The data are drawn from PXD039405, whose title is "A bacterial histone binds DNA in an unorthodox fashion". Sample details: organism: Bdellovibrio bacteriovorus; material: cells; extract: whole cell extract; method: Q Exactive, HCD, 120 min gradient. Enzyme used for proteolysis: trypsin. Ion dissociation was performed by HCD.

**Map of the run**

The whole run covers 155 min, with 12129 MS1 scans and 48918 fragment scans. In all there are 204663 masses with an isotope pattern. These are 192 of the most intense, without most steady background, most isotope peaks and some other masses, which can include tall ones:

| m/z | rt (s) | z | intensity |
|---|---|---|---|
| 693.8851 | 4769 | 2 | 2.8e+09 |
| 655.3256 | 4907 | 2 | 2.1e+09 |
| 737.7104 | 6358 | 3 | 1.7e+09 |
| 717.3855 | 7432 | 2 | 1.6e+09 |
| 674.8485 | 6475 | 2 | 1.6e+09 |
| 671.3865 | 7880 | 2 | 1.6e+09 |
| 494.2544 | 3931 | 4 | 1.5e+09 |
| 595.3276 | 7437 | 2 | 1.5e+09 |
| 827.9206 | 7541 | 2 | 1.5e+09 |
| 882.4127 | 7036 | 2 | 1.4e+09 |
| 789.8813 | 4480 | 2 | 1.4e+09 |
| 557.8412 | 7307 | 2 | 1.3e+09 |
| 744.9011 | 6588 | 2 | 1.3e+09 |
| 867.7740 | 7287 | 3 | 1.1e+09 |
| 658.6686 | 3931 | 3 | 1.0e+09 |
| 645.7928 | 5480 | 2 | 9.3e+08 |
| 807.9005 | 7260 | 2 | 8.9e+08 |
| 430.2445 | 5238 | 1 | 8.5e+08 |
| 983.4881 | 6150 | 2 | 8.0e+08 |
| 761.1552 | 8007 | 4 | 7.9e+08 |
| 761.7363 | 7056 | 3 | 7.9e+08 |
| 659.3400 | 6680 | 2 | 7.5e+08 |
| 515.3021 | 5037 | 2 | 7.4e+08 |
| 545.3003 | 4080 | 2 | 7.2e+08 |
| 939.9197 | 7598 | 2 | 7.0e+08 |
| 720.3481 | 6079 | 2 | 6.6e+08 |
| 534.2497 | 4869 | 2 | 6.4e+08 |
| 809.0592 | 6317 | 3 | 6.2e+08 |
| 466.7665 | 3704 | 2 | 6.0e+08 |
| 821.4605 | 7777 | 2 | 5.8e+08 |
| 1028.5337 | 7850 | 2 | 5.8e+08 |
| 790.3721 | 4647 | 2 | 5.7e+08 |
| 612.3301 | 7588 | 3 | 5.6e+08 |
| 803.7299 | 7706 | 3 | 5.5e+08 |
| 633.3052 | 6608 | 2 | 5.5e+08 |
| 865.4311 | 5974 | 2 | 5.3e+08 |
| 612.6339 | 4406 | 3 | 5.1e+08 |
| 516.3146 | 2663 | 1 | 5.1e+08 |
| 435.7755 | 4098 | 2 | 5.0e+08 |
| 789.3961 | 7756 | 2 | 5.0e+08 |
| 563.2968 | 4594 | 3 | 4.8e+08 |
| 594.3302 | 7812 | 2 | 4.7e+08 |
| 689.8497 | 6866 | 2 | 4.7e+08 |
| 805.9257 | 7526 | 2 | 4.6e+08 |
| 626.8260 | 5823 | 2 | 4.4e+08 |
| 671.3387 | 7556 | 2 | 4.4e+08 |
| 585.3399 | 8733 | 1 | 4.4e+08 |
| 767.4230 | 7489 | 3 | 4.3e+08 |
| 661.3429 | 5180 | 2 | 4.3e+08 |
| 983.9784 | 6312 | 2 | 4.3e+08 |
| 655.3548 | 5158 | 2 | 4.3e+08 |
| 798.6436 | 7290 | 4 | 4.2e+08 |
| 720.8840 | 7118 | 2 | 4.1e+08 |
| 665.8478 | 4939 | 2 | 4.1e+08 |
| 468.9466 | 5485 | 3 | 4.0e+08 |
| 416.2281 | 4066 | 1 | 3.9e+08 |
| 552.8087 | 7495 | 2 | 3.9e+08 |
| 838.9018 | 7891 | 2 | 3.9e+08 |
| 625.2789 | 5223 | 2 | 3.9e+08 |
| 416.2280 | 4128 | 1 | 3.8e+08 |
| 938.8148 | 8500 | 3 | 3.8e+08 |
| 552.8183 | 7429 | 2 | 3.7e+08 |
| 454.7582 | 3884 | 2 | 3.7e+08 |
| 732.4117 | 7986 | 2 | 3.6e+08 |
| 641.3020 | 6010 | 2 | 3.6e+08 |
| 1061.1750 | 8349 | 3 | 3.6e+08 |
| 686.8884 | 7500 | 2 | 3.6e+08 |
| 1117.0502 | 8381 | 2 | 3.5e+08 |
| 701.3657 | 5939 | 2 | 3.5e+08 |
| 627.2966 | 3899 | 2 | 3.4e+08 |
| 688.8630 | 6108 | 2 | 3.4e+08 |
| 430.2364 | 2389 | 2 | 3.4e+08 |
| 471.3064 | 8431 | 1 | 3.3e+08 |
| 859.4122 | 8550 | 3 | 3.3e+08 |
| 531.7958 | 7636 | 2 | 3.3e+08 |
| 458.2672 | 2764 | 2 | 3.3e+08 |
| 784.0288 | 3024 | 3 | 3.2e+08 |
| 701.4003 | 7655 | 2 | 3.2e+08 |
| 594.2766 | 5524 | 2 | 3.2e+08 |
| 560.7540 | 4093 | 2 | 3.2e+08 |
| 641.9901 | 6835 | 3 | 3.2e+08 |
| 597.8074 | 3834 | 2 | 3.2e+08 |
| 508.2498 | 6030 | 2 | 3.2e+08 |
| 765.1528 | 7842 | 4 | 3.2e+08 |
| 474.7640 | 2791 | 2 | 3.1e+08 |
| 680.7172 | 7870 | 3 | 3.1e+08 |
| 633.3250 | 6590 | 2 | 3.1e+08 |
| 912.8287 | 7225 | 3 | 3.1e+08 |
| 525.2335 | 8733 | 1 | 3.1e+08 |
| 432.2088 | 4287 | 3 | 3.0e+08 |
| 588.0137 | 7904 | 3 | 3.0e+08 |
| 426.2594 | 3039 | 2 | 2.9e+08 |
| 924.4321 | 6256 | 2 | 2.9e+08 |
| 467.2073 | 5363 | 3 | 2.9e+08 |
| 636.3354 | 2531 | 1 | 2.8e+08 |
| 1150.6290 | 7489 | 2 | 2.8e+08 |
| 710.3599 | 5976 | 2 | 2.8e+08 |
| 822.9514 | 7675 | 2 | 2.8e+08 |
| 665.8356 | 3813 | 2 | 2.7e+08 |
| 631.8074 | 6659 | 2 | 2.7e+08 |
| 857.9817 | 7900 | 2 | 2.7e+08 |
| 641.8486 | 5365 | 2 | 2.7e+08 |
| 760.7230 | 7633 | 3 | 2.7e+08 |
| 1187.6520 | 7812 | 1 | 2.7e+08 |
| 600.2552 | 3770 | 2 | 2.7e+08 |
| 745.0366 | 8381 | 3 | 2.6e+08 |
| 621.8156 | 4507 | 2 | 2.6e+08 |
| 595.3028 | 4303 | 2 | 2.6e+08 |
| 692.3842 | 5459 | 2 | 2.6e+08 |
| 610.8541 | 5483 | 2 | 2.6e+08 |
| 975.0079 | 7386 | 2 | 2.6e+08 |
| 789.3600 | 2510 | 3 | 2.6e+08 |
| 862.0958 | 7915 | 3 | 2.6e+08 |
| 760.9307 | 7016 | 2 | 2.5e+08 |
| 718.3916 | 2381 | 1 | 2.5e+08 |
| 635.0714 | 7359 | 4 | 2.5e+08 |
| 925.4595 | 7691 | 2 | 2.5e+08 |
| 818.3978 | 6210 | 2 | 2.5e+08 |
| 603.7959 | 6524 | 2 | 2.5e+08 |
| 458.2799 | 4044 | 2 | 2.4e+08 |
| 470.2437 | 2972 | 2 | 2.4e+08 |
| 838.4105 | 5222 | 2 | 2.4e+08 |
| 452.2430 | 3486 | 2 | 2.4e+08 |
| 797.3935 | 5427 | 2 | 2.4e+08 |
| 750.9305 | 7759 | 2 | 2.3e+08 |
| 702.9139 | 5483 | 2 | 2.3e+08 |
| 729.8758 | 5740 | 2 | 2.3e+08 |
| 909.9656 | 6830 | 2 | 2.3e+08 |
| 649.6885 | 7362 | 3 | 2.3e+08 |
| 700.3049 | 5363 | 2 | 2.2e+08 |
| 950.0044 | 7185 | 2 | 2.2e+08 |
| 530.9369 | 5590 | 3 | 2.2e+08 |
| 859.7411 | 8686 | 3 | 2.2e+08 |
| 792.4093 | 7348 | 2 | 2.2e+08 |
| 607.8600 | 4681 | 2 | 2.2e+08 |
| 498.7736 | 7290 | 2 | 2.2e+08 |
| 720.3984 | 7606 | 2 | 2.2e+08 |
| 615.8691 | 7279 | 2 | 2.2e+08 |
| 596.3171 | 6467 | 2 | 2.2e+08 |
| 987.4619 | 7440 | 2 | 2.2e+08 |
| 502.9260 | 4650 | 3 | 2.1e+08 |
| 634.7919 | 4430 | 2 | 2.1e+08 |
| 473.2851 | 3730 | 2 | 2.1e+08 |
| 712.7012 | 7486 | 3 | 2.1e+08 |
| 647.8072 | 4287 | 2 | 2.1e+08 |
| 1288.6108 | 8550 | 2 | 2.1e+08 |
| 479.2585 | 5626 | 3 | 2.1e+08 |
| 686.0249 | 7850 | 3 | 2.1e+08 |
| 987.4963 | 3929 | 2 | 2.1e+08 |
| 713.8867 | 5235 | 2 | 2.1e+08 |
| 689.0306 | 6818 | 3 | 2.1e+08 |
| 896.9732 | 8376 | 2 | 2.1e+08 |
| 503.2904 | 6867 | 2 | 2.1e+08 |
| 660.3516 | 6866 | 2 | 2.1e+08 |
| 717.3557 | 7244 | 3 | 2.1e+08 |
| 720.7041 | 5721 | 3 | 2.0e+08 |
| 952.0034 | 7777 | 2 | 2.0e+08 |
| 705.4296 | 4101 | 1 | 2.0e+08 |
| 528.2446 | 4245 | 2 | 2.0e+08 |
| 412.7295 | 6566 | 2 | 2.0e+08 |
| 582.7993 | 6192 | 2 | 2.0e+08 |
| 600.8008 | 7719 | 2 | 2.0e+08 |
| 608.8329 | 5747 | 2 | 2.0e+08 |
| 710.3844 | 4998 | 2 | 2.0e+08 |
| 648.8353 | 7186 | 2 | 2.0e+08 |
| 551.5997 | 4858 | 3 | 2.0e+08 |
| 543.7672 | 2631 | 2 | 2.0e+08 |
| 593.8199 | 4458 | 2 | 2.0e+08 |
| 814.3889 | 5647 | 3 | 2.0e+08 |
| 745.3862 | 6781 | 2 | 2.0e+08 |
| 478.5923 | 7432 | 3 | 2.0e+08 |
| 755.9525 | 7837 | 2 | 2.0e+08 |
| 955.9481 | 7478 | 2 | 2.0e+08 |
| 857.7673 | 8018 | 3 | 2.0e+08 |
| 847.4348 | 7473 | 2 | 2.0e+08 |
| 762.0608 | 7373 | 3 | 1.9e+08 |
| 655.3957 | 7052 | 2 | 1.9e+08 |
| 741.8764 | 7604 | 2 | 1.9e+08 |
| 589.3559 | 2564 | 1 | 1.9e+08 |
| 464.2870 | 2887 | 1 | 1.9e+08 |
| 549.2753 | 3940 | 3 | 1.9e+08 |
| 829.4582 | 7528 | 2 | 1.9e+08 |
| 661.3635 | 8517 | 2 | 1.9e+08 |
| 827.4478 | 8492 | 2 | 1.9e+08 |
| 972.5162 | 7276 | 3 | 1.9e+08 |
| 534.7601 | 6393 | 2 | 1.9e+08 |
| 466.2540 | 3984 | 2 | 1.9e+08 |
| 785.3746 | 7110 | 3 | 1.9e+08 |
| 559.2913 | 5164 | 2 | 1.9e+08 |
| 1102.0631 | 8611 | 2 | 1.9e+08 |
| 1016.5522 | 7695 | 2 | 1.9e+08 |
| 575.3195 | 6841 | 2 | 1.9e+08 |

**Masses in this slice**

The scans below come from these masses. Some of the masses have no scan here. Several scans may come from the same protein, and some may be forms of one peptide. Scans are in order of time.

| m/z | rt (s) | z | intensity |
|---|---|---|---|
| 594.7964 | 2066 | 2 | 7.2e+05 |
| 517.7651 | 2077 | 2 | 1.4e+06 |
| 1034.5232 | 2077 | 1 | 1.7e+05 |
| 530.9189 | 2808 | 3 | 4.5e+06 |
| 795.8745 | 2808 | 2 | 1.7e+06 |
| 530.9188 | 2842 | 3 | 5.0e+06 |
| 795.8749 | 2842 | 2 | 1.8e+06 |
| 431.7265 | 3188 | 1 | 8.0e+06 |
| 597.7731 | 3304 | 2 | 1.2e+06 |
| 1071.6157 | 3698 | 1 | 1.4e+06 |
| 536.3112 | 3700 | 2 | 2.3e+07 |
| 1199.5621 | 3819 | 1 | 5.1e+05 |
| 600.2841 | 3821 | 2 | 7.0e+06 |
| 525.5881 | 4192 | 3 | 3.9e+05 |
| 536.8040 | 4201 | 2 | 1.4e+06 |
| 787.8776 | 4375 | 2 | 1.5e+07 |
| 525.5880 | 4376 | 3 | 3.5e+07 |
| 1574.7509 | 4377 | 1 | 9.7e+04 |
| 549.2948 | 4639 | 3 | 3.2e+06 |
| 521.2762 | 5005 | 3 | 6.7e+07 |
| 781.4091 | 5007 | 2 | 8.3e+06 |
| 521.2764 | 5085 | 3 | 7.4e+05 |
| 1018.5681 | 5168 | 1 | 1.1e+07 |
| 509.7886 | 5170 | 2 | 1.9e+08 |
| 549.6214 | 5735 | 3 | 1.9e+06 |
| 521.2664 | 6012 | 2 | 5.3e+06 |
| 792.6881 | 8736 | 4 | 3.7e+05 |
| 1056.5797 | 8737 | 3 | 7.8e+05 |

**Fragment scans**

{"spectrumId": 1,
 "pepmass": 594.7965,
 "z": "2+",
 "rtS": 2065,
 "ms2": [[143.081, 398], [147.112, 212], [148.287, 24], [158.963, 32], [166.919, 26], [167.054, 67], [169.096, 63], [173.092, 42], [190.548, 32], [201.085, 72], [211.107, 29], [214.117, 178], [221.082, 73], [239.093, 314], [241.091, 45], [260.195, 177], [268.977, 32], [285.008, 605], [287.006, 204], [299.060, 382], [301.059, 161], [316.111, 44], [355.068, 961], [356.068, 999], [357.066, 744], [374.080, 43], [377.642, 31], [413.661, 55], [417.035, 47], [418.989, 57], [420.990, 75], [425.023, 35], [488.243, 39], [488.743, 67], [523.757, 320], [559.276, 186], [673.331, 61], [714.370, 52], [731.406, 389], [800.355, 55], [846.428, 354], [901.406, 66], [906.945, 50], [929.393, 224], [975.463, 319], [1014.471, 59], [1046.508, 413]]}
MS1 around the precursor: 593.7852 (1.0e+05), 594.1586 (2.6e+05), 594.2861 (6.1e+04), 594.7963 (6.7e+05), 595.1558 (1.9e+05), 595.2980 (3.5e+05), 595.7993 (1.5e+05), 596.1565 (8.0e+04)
Proposed peptide: AAAEDGEREIK (confident, 99%)
From: Chemotaxis protein (Bd0663, Q6MQ24)
Peak annotations: {"b2": 143.08, "y1": 147.11, "b3": 214.12, "y2": 260.20, "internal-AED": 316.11, "y8²⁺": 488.24, "y9²⁺": 523.76, "y10²⁺": 559.28, "y6-NH3": 714.37, "y6": 731.41, "b8": 800.36, "y7": 846.43, "b9": 929.39, "y8": 975.46, "y9": 1046.51}

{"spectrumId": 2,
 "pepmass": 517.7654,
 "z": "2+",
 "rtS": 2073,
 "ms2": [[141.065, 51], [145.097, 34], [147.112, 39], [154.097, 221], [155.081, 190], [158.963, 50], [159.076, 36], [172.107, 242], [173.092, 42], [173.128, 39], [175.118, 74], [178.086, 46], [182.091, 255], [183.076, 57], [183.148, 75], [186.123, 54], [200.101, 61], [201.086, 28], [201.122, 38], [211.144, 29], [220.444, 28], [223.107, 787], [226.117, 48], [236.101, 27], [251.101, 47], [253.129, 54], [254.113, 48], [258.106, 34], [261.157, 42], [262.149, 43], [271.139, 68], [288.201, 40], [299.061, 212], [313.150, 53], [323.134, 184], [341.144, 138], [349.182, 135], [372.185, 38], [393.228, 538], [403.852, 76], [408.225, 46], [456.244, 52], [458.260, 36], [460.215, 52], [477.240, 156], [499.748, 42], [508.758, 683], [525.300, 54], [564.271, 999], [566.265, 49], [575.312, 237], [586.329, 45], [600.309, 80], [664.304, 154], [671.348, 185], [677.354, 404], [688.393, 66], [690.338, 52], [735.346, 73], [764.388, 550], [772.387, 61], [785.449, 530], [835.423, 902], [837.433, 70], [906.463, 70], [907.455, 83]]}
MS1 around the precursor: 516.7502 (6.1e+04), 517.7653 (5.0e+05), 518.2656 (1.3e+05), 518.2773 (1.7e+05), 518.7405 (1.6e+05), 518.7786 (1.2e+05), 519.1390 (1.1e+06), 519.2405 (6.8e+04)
Proposed peptide: QAASLSQSSR (confident, 99%)
From: Chemotaxis protein (Bd0663, Q6MQ24)
Peak annotations: {"internal-AS-H2O": 141.07, "internal-AS": 159.08, "a2": 172.11, "internal-SL-CO": 173.13, "y1": 175.12, "b2-H2O": 182.09, "b2-NH3": 183.08, "b2": 200.10, "internal-SL": 201.12, "b3-H2O": 253.13, "b3-NH3": 254.11, "y2": 262.15, "b3": 271.14, "b4-NH3": 341.14, "y3": 349.18, "y4-NH3": 460.22, "y4": 477.24, "parent-H2O²⁺": 508.76, "y5": 564.27, "y6": 677.35, "y7": 764.39, "y8": 835.42, "y9": 906.46}

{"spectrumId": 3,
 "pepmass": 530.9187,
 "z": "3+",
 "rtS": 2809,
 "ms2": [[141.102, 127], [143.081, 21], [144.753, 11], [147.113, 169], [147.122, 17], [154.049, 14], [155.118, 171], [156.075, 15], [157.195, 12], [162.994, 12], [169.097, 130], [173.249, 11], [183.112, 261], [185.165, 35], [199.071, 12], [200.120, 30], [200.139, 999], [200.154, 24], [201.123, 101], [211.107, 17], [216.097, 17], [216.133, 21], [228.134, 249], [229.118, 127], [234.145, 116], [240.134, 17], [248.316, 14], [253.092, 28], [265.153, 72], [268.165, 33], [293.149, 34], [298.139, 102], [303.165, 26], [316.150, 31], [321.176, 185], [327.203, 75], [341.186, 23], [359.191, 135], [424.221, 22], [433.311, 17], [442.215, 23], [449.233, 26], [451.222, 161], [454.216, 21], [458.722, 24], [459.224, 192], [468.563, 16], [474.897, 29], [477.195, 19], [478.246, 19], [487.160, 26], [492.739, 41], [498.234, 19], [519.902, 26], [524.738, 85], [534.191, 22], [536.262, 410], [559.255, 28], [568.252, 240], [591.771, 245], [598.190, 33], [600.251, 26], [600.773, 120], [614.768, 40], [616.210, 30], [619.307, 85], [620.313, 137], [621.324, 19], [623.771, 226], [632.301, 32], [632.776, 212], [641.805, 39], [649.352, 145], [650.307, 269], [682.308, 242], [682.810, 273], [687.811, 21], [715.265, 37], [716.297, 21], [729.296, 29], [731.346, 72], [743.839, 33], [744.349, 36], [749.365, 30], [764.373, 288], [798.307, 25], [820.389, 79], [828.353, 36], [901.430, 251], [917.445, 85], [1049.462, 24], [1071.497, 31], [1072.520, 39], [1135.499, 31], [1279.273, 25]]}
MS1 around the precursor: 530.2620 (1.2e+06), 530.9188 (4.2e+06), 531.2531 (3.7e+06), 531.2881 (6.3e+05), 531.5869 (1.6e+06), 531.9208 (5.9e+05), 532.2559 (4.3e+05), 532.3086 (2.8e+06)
Proposed peptide: NLVESM[Oxidation]HDISQSSK (confident, 99%)
From: Chemotaxis protein (Bd0663, Q6MQ24)
Peak annotations: {"y1": 147.11, "internal-IS-H2O": 183.11, "a2": 200.14, "internal-IS": 201.12, "b2-NH3": 211.11, "internal-SQ": 216.10, "y2-H2O": 216.13, "b2": 228.13, "internal-VE": 229.12, "y2": 234.15, "internal-HD": 253.09, "internal-VES-H2O": 298.14, "y3-H2O": 303.17, "internal-VES": 316.15, "y3": 321.18, "b3": 327.20, "y8-H2O²⁺": 442.22, "y4": 449.23, "y8²⁺": 451.22, "internal-SM[Oxidation]HD": 487.16, "y9-CH4SO²⁺": 492.74, "y9²⁺": 524.74, "y5": 536.26, "y10-H2O²⁺": 559.26, "y10²⁺": 568.25, "y11-CH4SO²⁺": 600.77, "y11-H2O²⁺": 623.77, "y11²⁺": 632.78, "y6": 649.35, "y12-CH4SO²⁺": 650.31, "y12²⁺": 682.31, "y12²⁺+i": 682.81, "y7": 764.37, "y8": 901.43, "y10-CH4SO": 1071.50, "y10": 1135.50}

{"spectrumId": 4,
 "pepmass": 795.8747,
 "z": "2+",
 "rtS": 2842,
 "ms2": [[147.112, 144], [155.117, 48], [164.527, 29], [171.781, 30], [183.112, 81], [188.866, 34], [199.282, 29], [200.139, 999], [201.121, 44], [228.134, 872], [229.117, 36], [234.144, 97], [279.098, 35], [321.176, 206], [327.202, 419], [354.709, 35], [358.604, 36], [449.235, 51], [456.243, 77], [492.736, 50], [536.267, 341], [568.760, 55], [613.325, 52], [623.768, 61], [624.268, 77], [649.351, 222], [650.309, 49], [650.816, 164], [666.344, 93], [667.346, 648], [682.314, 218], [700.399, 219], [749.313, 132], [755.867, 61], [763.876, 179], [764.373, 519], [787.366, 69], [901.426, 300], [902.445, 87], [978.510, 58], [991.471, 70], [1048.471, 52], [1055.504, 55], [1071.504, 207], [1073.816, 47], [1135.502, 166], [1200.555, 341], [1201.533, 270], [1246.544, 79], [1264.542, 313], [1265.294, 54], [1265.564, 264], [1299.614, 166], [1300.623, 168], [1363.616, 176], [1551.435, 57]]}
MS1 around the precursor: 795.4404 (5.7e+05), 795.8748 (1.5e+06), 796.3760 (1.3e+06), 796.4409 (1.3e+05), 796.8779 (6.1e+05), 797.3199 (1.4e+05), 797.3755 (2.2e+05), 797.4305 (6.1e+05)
The same neutral mass as scan 3, in a different charge state. Shared peaks include that scan's y2, y3, y4, y5, y6, y7, y10 and y12²⁺.
Proposed peptide: NLVESM[Oxidation]HDISQSSK (confident, 99%)
From: Chemotaxis protein (Bd0663, Q6MQ24)
Peak annotations: {"y1": 147.11, "internal-IS-H2O": 183.11, "a2": 200.14, "internal-IS": 201.12, "b2": 228.13, "internal-VE": 229.12, "y2": 234.14, "y3": 321.18, "b3": 327.20, "y4": 449.24, "b4": 456.24, "y5": 536.27, "y11-H2O²⁺": 623.77, "y11-NH3²⁺": 624.27, "y6": 649.35, "y12-CH4SO²⁺": 650.31, "y12²⁺": 682.31, "parent-CH4SO²⁺": 763.88, "y7": 764.37, "parent-NH3²⁺": 787.37, "y9": 1048.47, "y10-CH4SO": 1071.50, "y10": 1135.50, "y11-CH4SO": 1200.56, "y11-H2O": 1246.54, "y11": 1264.54, "y12-CH4SO": 1299.61, "y12-CH4SO+i": 1300.62, "y12": 1363.62}

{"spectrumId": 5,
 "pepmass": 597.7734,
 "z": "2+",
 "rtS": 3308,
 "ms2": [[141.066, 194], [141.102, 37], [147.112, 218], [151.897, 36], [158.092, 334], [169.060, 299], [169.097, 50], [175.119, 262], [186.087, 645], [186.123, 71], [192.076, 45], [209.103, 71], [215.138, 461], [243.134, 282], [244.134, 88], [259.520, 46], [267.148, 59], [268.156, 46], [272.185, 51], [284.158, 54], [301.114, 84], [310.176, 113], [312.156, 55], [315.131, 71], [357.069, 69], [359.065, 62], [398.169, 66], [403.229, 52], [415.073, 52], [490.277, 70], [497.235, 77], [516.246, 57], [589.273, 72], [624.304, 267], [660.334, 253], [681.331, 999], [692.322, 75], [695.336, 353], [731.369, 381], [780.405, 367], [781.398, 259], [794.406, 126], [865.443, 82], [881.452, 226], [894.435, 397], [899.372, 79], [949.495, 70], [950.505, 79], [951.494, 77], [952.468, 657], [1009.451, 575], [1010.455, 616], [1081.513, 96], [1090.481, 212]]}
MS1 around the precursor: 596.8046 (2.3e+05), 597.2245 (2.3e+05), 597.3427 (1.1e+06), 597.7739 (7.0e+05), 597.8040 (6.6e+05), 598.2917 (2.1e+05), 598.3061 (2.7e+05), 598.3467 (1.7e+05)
Proposed peptide: NADYAQEVER (confident, 99%)
From: Chemotaxis protein (Bd0663, Q6MQ24)
Peak annotations: {"a2": 158.09, "b2-NH3": 169.06, "y1": 175.12, "b2": 186.09, "b3": 301.11, "y3": 403.23, "y5": 660.33, "y6": 731.37, "y7": 894.44, "y8": 1009.45, "y8+i": 1010.46}

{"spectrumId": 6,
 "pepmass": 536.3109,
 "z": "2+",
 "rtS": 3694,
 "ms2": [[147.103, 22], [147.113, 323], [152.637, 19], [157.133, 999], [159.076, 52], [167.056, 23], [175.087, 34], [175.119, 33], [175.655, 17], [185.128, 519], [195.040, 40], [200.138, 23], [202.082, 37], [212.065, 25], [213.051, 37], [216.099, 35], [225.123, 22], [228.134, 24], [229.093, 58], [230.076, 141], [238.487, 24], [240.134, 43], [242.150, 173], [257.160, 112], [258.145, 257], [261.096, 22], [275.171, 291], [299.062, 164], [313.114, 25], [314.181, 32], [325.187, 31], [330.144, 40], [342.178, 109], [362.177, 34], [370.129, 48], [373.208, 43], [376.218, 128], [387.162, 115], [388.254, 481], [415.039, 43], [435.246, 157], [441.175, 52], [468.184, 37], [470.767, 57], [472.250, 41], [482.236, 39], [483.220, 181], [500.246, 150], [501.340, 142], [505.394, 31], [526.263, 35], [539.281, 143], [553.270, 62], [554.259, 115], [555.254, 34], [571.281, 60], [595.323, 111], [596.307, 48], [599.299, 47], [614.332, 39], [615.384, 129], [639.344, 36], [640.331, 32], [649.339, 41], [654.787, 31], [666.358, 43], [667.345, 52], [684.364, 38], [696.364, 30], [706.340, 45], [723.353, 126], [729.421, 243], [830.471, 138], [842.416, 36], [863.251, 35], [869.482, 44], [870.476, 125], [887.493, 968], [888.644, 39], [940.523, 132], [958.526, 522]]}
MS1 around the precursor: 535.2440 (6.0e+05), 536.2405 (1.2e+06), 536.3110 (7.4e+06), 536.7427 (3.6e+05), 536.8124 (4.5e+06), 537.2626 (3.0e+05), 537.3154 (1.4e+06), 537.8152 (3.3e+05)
Proposed peptide: LAGTNNILQK (confident, 99%)
From: Chemotaxis protein (Bd0663, Q6MQ24)
Peak annotations: {"y1": 147.11, "a2": 157.13, "internal-GT": 159.08, "b2": 185.13, "internal-NI-CO": 200.14, "internal-TN": 216.10, "internal-NI": 228.13, "internal-NN": 229.09, "b3": 242.15, "y2-H2O": 257.16, "y2-NH3": 258.15, "y2": 275.17, "b4-H2O": 325.19, "internal-NNI": 342.18, "internal-GTNN": 387.16, "y3": 388.25, "y8-H2O²⁺": 435.25, "y9-H2O²⁺": 470.77, "y4": 501.34, "b6-H2O": 553.27, "b6-NH3": 554.26, "b6": 571.28, "y5": 615.38, "b7-H2O": 666.36, "b7-NH3": 667.35, "b7": 684.36, "y6": 729.42, "y7": 830.47, "y8-H2O": 869.48, "y8": 887.49, "y9-H2O": 940.52, "y9": 958.53}

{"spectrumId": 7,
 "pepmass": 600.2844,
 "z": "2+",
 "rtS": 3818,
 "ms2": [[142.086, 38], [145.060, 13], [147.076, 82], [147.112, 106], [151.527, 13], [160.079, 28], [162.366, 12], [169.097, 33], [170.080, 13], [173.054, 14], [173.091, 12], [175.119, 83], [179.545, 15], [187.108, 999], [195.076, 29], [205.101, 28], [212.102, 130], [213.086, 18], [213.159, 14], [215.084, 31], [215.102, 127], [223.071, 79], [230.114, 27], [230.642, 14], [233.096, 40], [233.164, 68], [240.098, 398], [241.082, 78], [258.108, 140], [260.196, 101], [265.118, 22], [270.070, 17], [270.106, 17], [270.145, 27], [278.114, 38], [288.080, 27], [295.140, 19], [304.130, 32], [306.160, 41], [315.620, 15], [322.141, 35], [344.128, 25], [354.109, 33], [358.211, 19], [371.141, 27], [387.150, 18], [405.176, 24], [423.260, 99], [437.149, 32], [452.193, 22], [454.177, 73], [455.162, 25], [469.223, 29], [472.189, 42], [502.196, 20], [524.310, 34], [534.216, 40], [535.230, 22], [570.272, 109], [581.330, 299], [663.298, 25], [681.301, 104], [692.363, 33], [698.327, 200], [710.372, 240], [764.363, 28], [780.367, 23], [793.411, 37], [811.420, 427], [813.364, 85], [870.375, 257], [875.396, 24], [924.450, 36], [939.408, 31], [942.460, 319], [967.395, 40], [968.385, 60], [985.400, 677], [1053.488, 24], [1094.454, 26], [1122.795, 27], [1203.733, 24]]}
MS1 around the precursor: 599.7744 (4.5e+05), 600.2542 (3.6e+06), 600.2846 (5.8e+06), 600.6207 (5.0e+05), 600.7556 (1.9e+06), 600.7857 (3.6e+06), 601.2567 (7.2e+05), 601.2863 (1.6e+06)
Proposed peptide: EQMTEGTYLK (confident, 99%)
From: Chemotaxis protein (Bd0663, Q6MQ24)
Peak annotations: {"y1": 147.11, "a2": 230.11, "b2-H2O": 240.10, "b2-NH3": 241.08, "b2": 258.11, "y2": 260.20, "internal-GTY-H2O": 304.13, "internal-GTY": 322.14, "b3-H2O": 371.14, "y3": 423.26, "b4-H2O": 472.19, "y4": 524.31, "y5": 581.33, "y6-H2O": 692.36, "y6": 710.37, "y7-H2O": 793.41, "y7": 811.42, "y8-H2O": 924.45, "y8": 942.46, "y9-NH3": 1053.49}
Probably mixed in: DVDGDQTYMR [z=2] - y1 175.12, b2 215.10, y2 306.16, b4 387.15, y3 469.22, y4 570.27, y5 698.33, y7 870.38, y8 985.40

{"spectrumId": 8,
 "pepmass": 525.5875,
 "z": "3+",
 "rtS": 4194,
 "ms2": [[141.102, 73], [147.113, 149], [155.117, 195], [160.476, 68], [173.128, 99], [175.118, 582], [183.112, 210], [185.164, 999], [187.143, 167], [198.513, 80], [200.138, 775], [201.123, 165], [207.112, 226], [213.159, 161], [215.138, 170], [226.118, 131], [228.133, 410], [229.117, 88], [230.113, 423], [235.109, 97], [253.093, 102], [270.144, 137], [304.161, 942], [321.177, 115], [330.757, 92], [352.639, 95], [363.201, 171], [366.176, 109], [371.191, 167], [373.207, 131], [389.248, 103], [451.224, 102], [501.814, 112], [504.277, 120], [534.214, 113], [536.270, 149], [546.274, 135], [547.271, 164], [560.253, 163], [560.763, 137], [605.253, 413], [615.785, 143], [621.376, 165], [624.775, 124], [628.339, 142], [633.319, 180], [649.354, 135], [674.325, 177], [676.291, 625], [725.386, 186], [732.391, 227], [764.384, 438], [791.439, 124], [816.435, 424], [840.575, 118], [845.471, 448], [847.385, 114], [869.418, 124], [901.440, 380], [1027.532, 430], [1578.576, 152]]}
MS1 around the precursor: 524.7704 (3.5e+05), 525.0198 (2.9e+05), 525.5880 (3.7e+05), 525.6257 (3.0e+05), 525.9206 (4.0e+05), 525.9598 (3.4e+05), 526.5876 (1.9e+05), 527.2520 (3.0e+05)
Relative to scan 3, the neutral mass is about 15.99 Da lighter. The peaks in common include that scan's b2, y1, y3, y5, y6, y7, y8 and y8²⁺. Shifted by that mass, divided by the ion's charge: that scan's y10²⁺ to 560.25, y11²⁺ to 624.78.
Proposed peptide: NLVESMHDISQSSK (confident, 99%)
From: Chemotaxis protein (Bd0663, Q6MQ24)
Peak annotations: {"y1": 147.11, "a2": 200.14, "b2": 228.13, "y3": 321.18, "internal-HDI": 366.18, "y8²⁺": 451.22, "y5": 536.27, "y10²⁺": 560.25, "y11-H2O²⁺": 615.79, "y11²⁺": 624.78, "y6": 649.35, "b6": 674.33, "y7": 764.38, "y8": 901.44}

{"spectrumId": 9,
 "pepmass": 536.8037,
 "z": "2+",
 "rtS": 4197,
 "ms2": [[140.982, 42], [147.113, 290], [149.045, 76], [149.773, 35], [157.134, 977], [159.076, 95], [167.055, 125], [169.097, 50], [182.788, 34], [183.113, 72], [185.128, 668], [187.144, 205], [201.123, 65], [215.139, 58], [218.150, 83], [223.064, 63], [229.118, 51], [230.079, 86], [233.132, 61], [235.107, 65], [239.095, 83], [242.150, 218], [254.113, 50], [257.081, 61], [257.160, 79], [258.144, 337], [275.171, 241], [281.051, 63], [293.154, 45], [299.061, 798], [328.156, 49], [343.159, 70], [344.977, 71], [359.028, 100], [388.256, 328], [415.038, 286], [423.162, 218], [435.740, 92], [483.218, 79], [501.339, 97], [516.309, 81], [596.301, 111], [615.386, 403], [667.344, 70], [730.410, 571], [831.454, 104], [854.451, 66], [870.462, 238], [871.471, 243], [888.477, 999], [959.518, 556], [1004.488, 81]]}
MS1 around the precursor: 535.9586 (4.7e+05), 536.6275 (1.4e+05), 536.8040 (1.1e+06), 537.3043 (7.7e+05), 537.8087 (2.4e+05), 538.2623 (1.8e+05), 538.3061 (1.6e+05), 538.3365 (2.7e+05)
Against scan 6, the neutral mass is about 0.99 Da heavier. Shared peaks include that scan's b2, b3, y1, y2, y3, y4 and y5. Moved by the same mass: that scan's y6 to 730.41, y7 to 831.45, y8 to 888.48, y9 to 959.52.
Proposed peptide: LAGTN[Deamidated]NILQK (probable, 85%); LAGTNN[Deamidated]ILQK (unlikely, 10%)
The doubt is over which residue is modified.
From: Chemotaxis protein (Bd0663, Q6MQ24)
Peak annotations, assuming the first: {"y1": 147.11, "a2": 157.13, "internal-GT": 159.08, "b2": 185.13, "internal-N[Deamidated]N": 230.08, "b3": 242.15, "y2-H2O": 257.16, "y2-NH3": 258.14, "y2": 275.17, "internal-N[Deamidated]NI": 343.16, "y3": 388.26, "y8-H2O²⁺": 435.74, "y4": 501.34, "y5": 615.39, "b7-H2O": 667.34, "y6": 730.41, "y7": 831.45, "y8-H2O": 870.46, "y8-H2O+i": 871.47, "y8": 888.48, "y9": 959.52}

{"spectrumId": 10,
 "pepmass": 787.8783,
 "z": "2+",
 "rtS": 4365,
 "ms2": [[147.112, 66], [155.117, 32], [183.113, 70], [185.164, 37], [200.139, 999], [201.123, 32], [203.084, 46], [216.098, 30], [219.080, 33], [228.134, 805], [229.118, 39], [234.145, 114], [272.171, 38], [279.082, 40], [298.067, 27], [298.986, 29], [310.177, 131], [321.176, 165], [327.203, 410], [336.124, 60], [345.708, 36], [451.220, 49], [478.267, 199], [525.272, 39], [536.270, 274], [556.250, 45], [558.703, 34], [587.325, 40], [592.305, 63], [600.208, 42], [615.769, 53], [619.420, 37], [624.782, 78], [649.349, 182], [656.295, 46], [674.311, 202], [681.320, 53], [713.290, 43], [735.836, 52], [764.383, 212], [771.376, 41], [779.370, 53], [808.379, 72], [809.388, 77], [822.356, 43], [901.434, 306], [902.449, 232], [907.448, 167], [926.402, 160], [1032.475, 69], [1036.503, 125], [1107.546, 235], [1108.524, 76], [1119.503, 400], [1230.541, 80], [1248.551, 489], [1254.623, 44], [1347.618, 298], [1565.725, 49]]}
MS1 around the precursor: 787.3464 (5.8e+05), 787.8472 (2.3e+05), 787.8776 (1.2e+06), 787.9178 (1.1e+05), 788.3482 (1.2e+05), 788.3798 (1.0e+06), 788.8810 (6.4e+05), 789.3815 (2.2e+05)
Same neutral mass as scan 8, in a different charge state, but 3 min later. Recurring here: that scan's y1, y3, y5, y6, y7, y8, y8²⁺ and y11²⁺.
Proposed peptide: NLVESMHDISQSSK (confident, 99%)
From: Chemotaxis protein (Bd0663, Q6MQ24)
Peak annotations: {"y1": 147.11, "internal-IS-H2O": 183.11, "a2": 200.14, "internal-IS": 201.12, "internal-SQ": 216.10, "internal-SM": 219.08, "b2": 228.13, "internal-VE": 229.12, "y2": 234.15, "b3-NH3": 310.18, "y3": 321.18, "b3": 327.20, "y8²⁺": 451.22, "b5-H2O": 525.27, "y5": 536.27, "y11-H2O²⁺": 615.77, "y11²⁺": 624.78, "y6": 649.35, "b6": 674.31, "y7": 764.38, "parent-NH3²⁺": 779.37, "y8": 901.43, "b8": 926.40, "y9": 1032.48, "y10": 1119.50, "y11-H2O": 1230.54, "y11": 1248.55, "y12": 1347.62}
Probably mixed in: STM[Oxidation]MAEVTDNPAYK [z=2] - b3 336.12, y4 478.27, y5 592.31, y7 808.38, y8 907.45

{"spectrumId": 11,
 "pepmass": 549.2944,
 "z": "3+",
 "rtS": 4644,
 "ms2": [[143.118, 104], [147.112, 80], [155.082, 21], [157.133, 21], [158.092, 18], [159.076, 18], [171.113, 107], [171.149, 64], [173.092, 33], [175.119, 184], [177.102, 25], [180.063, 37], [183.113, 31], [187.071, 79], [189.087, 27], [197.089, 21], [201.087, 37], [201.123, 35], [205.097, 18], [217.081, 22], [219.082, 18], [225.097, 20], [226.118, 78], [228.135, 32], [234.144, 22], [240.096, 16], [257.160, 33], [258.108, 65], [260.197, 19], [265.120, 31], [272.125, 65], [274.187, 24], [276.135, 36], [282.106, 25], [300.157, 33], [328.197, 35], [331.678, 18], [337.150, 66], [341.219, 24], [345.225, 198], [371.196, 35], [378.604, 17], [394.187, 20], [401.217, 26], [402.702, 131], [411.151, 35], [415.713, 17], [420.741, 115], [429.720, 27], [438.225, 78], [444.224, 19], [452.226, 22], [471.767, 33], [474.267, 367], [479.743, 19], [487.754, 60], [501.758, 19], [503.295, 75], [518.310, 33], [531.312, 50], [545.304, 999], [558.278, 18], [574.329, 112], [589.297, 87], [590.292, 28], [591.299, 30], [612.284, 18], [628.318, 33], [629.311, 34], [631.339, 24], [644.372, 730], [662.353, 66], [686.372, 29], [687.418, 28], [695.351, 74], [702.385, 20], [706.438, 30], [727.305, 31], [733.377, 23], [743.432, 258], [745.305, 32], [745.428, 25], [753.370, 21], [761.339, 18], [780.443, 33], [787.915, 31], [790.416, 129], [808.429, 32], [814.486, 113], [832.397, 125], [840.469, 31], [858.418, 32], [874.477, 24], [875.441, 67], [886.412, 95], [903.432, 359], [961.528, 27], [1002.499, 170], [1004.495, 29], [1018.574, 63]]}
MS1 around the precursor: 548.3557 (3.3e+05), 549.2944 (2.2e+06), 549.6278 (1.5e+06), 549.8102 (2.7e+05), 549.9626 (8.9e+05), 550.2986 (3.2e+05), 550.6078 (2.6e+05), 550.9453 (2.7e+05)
Proposed peptide: AGEQGK[Carbamidomethyl]GFAVVAEAVR (likely, 70%); another sequence or form (unlikely, 30%)
From: Chemotaxis protein (Bd0663, Q6MQ24), if the peptide is right
Peak annotations: {"internal-AV-CO": 143.12, "y1-NH3": 158.09, "internal-GE-CO": 159.08, "internal-AV": 171.11, "internal-AE-CO": 173.09, "y1": 175.12, "internal-GF-CO": 177.10, "internal-GE": 187.07, "internal-AE": 201.09, "internal-GF": 205.10, "b3-H2O": 240.10, "y2-NH3": 257.16, "b3": 258.11, "internal-AEA": 272.13, "y2": 274.19, "internal-GFA": 276.14, "internal-VAE": 300.16, "y3-NH3": 328.20, "internal-AVVA": 341.22, "y3": 345.23, "b9²⁺": 452.23, "y4": 474.27, "b10²⁺": 501.76, "y5": 545.30, "y6": 644.37, "y13-NH3²⁺": 686.37, "y7": 743.43, "y15²⁺": 787.92, "y8": 814.49, "b8": 832.40, "a9": 875.44, "b9-NH3": 886.41, "b9": 903.43, "b10": 1002.50, "y10": 1018.57}

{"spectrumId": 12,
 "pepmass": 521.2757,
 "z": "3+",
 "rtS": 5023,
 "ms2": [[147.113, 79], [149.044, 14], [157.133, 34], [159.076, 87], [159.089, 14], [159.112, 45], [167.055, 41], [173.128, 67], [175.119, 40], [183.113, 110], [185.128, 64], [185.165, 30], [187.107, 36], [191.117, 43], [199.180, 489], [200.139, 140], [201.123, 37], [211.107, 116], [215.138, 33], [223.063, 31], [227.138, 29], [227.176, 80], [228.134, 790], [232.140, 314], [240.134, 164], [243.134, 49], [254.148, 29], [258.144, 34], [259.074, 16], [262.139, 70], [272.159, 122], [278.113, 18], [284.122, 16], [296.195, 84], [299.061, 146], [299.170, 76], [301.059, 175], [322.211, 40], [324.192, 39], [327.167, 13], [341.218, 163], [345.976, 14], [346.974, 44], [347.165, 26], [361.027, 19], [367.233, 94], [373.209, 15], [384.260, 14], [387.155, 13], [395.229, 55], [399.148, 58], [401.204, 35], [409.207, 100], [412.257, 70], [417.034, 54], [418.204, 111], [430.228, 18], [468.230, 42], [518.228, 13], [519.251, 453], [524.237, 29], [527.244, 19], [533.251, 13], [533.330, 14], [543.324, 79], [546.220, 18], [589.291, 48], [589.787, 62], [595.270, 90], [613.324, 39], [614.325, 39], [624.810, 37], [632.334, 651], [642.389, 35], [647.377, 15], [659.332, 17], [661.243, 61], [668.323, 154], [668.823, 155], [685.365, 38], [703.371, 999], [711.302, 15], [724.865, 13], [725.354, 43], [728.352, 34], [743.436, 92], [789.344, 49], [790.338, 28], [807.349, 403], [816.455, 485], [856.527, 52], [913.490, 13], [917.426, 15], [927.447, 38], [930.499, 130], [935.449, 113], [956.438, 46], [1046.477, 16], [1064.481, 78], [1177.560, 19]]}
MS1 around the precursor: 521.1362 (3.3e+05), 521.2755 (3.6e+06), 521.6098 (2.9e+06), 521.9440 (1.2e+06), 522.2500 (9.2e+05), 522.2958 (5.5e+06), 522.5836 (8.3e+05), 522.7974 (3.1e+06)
Proposed peptide: LISALEKPDADFDK (confident, 99%)
From: Chemotaxis protein (Bd0663, Q6MQ24)
Peak annotations: {"y1": 147.11, "a2": 199.18, "b2": 227.18, "internal-ISA-H2O": 254.15, "y2": 262.14, "internal-ISA": 272.16, "internal-PDA": 284.12, "b3-H2O": 296.20, "b4-H2O": 367.23, "internal-PDAD": 399.15, "internal-SALE": 401.20, "y3": 409.21, "y8²⁺": 468.23, "y4": 524.24, "internal-PDADF": 546.22, "y10²⁺": 589.29, "y5": 595.27, "y11²⁺": 624.81, "internal-PDADFD": 661.24, "y12²⁺": 668.32, "y12²⁺+i": 668.82, "y13²⁺": 724.87, "y7-H2O": 789.34, "y7-NH3": 790.34, "y7": 807.35, "y8-H2O": 917.43, "y8": 935.45, "y9-H2O": 1046.48, "y9": 1064.48, "y10": 1177.56}

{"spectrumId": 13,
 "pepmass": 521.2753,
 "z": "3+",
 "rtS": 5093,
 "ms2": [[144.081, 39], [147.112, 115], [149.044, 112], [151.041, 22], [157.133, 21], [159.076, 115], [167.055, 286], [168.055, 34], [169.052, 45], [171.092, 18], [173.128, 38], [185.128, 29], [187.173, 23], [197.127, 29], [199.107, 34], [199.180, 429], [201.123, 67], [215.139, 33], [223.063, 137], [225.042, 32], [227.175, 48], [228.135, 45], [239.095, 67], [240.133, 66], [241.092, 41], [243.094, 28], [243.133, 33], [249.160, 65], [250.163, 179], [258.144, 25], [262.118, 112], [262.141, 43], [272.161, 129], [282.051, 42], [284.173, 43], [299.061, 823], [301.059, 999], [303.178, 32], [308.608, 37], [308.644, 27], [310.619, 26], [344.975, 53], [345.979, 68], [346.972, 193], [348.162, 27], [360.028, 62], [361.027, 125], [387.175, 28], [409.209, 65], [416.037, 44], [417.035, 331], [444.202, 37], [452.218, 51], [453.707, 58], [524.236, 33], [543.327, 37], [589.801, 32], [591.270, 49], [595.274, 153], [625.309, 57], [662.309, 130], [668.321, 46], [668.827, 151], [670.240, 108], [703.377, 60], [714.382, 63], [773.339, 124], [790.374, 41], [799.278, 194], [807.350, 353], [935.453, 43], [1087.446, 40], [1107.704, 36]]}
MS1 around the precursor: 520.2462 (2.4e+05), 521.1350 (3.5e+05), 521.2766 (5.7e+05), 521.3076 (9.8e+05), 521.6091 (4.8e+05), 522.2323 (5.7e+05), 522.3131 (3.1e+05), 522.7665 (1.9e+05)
Same precursor as scan 12. Recurring here: scan 12's y1, y2, y3, y4, y5, y7, y8 and y12²⁺.
Proposed peptide: LISALEKPDADFDK (confident, 99%)
From: Chemotaxis protein (Bd0663, Q6MQ24)
Peak annotations: {"y1": 147.11, "a2": 199.18, "b2": 227.18, "y2": 262.14, "y3": 409.21, "y4": 524.24, "y5": 595.27, "y12²⁺": 668.32, "y7": 807.35, "y8": 935.45}

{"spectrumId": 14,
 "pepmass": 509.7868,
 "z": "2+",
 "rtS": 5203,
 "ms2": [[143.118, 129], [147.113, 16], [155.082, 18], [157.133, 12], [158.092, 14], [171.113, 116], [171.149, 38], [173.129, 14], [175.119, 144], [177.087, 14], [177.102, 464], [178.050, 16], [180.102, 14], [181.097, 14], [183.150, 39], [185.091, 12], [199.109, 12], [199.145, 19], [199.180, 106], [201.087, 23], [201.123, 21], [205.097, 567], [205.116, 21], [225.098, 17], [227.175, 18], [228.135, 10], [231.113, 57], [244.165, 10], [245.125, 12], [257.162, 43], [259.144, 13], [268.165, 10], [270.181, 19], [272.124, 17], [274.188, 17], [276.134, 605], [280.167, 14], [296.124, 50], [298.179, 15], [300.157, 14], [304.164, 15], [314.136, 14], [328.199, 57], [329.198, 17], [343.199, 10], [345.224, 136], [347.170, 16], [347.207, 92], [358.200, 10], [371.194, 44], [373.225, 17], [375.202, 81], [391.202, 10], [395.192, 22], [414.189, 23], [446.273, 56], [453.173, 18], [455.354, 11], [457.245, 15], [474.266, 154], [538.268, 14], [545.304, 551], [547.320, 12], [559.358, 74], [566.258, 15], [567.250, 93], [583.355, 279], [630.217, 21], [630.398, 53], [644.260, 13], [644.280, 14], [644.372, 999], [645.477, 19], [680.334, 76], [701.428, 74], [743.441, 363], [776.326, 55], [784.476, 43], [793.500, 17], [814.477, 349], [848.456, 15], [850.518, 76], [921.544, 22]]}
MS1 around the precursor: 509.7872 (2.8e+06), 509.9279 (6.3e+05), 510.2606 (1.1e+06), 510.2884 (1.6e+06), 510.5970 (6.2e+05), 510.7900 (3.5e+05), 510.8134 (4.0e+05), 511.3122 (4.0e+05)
Proposed peptide: GFAVVAEAVR (confident, 99%)
From: Chemotaxis protein (Bd0663, Q6MQ24)
Peak annotations: {"internal-AV-CO": 143.12, "y1-NH3": 158.09, "internal-AV": 171.11, "internal-VV-CO": 171.15, "y1": 175.12, "a2": 177.10, "internal-VV": 199.15, "internal-AE": 201.09, "b2": 205.10, "y2-NH3": 257.16, "internal-AVV": 270.18, "internal-AEA": 272.12, "y2": 274.19, "b3": 276.13, "internal-VAE": 300.16, "y3-NH3": 328.20, "y3": 345.22, "a4": 347.21, "internal-VAEA": 371.19, "b4": 375.20, "a5": 446.27, "y4-NH3": 457.25, "b5": 474.27, "b6": 545.30, "y6": 644.37, "y7": 743.44, "y8": 814.48}

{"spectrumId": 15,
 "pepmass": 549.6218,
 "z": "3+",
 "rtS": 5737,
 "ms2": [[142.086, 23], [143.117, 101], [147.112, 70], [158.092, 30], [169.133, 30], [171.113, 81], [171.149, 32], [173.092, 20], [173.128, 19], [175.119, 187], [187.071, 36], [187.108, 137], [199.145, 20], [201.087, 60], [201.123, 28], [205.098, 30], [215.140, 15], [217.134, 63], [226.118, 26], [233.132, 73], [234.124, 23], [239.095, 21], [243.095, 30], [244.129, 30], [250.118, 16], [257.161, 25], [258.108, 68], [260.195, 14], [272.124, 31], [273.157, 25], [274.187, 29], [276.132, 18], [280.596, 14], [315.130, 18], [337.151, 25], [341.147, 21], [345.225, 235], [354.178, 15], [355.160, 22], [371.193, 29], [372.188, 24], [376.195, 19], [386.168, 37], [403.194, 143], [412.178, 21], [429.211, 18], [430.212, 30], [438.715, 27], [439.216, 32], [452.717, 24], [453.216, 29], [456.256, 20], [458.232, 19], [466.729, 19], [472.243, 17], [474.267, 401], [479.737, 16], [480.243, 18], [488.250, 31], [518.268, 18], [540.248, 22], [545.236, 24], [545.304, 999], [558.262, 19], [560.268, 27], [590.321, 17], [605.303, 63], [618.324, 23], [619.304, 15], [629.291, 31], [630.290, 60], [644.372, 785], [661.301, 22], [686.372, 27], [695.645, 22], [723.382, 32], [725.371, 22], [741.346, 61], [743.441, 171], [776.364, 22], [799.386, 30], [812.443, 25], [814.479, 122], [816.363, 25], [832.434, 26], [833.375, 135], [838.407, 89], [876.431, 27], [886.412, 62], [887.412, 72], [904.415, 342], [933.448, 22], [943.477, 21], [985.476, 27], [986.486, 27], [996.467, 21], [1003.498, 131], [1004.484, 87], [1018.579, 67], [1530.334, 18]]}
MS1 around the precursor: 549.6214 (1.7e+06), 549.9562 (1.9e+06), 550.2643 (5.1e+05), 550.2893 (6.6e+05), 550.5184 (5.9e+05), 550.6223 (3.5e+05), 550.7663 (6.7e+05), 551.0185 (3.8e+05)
Compared with scan 14, this peptide measures about 628.28 Da heavier. Recurring here: that scan's y1, y2, y3, y6, y7 and y8. Moved by the same mass: scan 14's b2 to 833.38 (b8 here), b3 to 904.42 (b9 here).
Proposed peptide: AGEQGK[Carboxymethyl]GFAVVAEAVR (likely, 70%); another sequence or form (unlikely, 30%)
From: Chemotaxis protein (Bd0663, Q6MQ24), if the peptide is right
Peak annotations: {"internal-AV-CO": 143.12, "y1-NH3": 158.09, "internal-AV": 171.11, "internal-VV-CO": 171.15, "internal-AE-CO": 173.09, "y1": 175.12, "internal-GE": 187.07, "internal-VV": 199.15, "internal-AE": 201.09, "internal-GF": 205.10, "internal-GK[Carboxymethyl]": 244.13, "y2-NH3": 257.16, "b3": 258.11, "internal-AEA": 272.12, "y5²⁺": 273.16, "y2": 274.19, "internal-GFA": 276.13, "internal-GEQ": 315.13, "y3": 345.23, "internal-VAEA": 371.19, "internal-QGK[Carboxymethyl]": 372.19, "b4": 386.17, "internal-QGK[Carboxymethyl]G": 429.21, "y4-H2O": 456.26, "y4": 474.27, "y5": 545.30, "b6": 629.29, "y6": 644.37, "y13-H2O²⁺": 686.37, "y7": 743.44, "y8": 814.48, "b8": 833.38, "b9-H2O": 886.41, "b9": 904.42, "b10-H2O": 985.48, "b10-H2O+i": 986.49}

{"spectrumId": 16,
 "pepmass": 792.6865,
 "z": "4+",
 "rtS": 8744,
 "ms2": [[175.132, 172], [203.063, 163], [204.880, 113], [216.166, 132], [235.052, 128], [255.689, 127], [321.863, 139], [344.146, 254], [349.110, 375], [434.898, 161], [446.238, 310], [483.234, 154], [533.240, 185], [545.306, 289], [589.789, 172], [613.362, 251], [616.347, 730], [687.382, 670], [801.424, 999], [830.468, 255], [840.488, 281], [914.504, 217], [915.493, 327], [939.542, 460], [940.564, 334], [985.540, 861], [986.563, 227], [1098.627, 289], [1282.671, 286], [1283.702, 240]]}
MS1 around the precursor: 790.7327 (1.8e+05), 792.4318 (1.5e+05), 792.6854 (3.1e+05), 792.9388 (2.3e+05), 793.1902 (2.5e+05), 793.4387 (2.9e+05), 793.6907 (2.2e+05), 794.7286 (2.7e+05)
Proposed peptide: KIEEIINVIDDIAFQTNLLALNAAVEAAR (probable, 90%)
From: Chemotaxis protein (Bd0663, Q6MQ24)
Peak annotations: {"internal-IDD": 344.15, "y4": 446.24, "y5": 545.31, "b5": 613.36, "y6": 616.35, "y7": 687.38, "y8": 801.42, "b7": 840.49, "y9": 914.50, "b8": 939.54, "y10": 985.54, "y11": 1098.63, "b11": 1282.67}

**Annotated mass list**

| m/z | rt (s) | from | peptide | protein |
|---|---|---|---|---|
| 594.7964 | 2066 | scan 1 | AAAEDGEREIK | Chemotaxis protein (Q6MQ24) |
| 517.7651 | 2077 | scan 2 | QAASLSQSSR | Chemotaxis protein (Q6MQ24) |
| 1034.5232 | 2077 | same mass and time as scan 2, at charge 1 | QAASLSQSSR | Chemotaxis protein (Q6MQ24) |
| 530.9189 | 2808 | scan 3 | NLVESM[Oxidation]HDISQSSK | Chemotaxis protein (Q6MQ24) |
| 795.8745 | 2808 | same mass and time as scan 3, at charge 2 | NLVESM[Oxidation]HDISQSSK | Chemotaxis protein (Q6MQ24) |
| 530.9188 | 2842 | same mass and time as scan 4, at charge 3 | NLVESM[Oxidation]HDISQSSK | Chemotaxis protein (Q6MQ24) |
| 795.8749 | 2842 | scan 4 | NLVESM[Oxidation]HDISQSSK | Chemotaxis protein (Q6MQ24) |
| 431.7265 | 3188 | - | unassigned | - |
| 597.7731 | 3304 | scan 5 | NADYAQEVER | Chemotaxis protein (Q6MQ24) |
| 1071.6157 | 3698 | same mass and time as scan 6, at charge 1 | LAGTNNILQK | Chemotaxis protein (Q6MQ24) |
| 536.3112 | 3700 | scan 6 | LAGTNNILQK | Chemotaxis protein (Q6MQ24) |
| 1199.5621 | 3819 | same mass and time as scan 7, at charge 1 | EQMTEGTYLK | Chemotaxis protein (Q6MQ24) |
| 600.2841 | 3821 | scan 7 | EQMTEGTYLK | Chemotaxis protein (Q6MQ24) |
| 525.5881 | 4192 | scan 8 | NLVESMHDISQSSK | Chemotaxis protein (Q6MQ24) |
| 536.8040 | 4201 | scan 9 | LAGTN[Deamidated]NILQK (site uncertain) | Chemotaxis protein (Q6MQ24) |
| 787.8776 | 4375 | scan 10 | NLVESMHDISQSSK | Chemotaxis protein (Q6MQ24) |
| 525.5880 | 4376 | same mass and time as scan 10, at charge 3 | NLVESMHDISQSSK | Chemotaxis protein (Q6MQ24) |
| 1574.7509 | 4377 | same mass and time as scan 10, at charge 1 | NLVESMHDISQSSK | Chemotaxis protein (Q6MQ24) |
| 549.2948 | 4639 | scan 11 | AGEQGK[Carbamidomethyl]GFAVVAEAVR (uncertain) | Chemotaxis protein (Q6MQ24), if the peptide is right |
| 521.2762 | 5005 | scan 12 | LISALEKPDADFDK | Chemotaxis protein (Q6MQ24) |
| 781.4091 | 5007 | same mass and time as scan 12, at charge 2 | LISALEKPDADFDK | Chemotaxis protein (Q6MQ24) |
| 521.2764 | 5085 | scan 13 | LISALEKPDADFDK | Chemotaxis protein (Q6MQ24) |
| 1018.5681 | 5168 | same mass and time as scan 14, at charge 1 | GFAVVAEAVR | Chemotaxis protein (Q6MQ24) |
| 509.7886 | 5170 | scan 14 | GFAVVAEAVR | Chemotaxis protein (Q6MQ24) |
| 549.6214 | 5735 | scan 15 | AGEQGK[Carboxymethyl]GFAVVAEAVR (uncertain) | Chemotaxis protein (Q6MQ24), if the peptide is right |
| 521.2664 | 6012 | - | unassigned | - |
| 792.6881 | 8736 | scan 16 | KIEEIINVIDDIAFQTNLLALNAAVEAAR | Chemotaxis protein (Q6MQ24) |
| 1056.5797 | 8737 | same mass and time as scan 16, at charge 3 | KIEEIINVIDDIAFQTNLLALNAAVEAAR | Chemotaxis protein (Q6MQ24) |

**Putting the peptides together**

- Scans 1, 2, 3, 4, 5, 6, 7, 8, 9, 10, 12, 13, 14 and 16: 9 peptides of Chemotaxis protein (Bd0663, Q6MQ24). These scans cover residues 125-148, 151-160, 179-188, 286-349 and 356-365 of its 549 residues. Scans 11 and 15 may belong here too.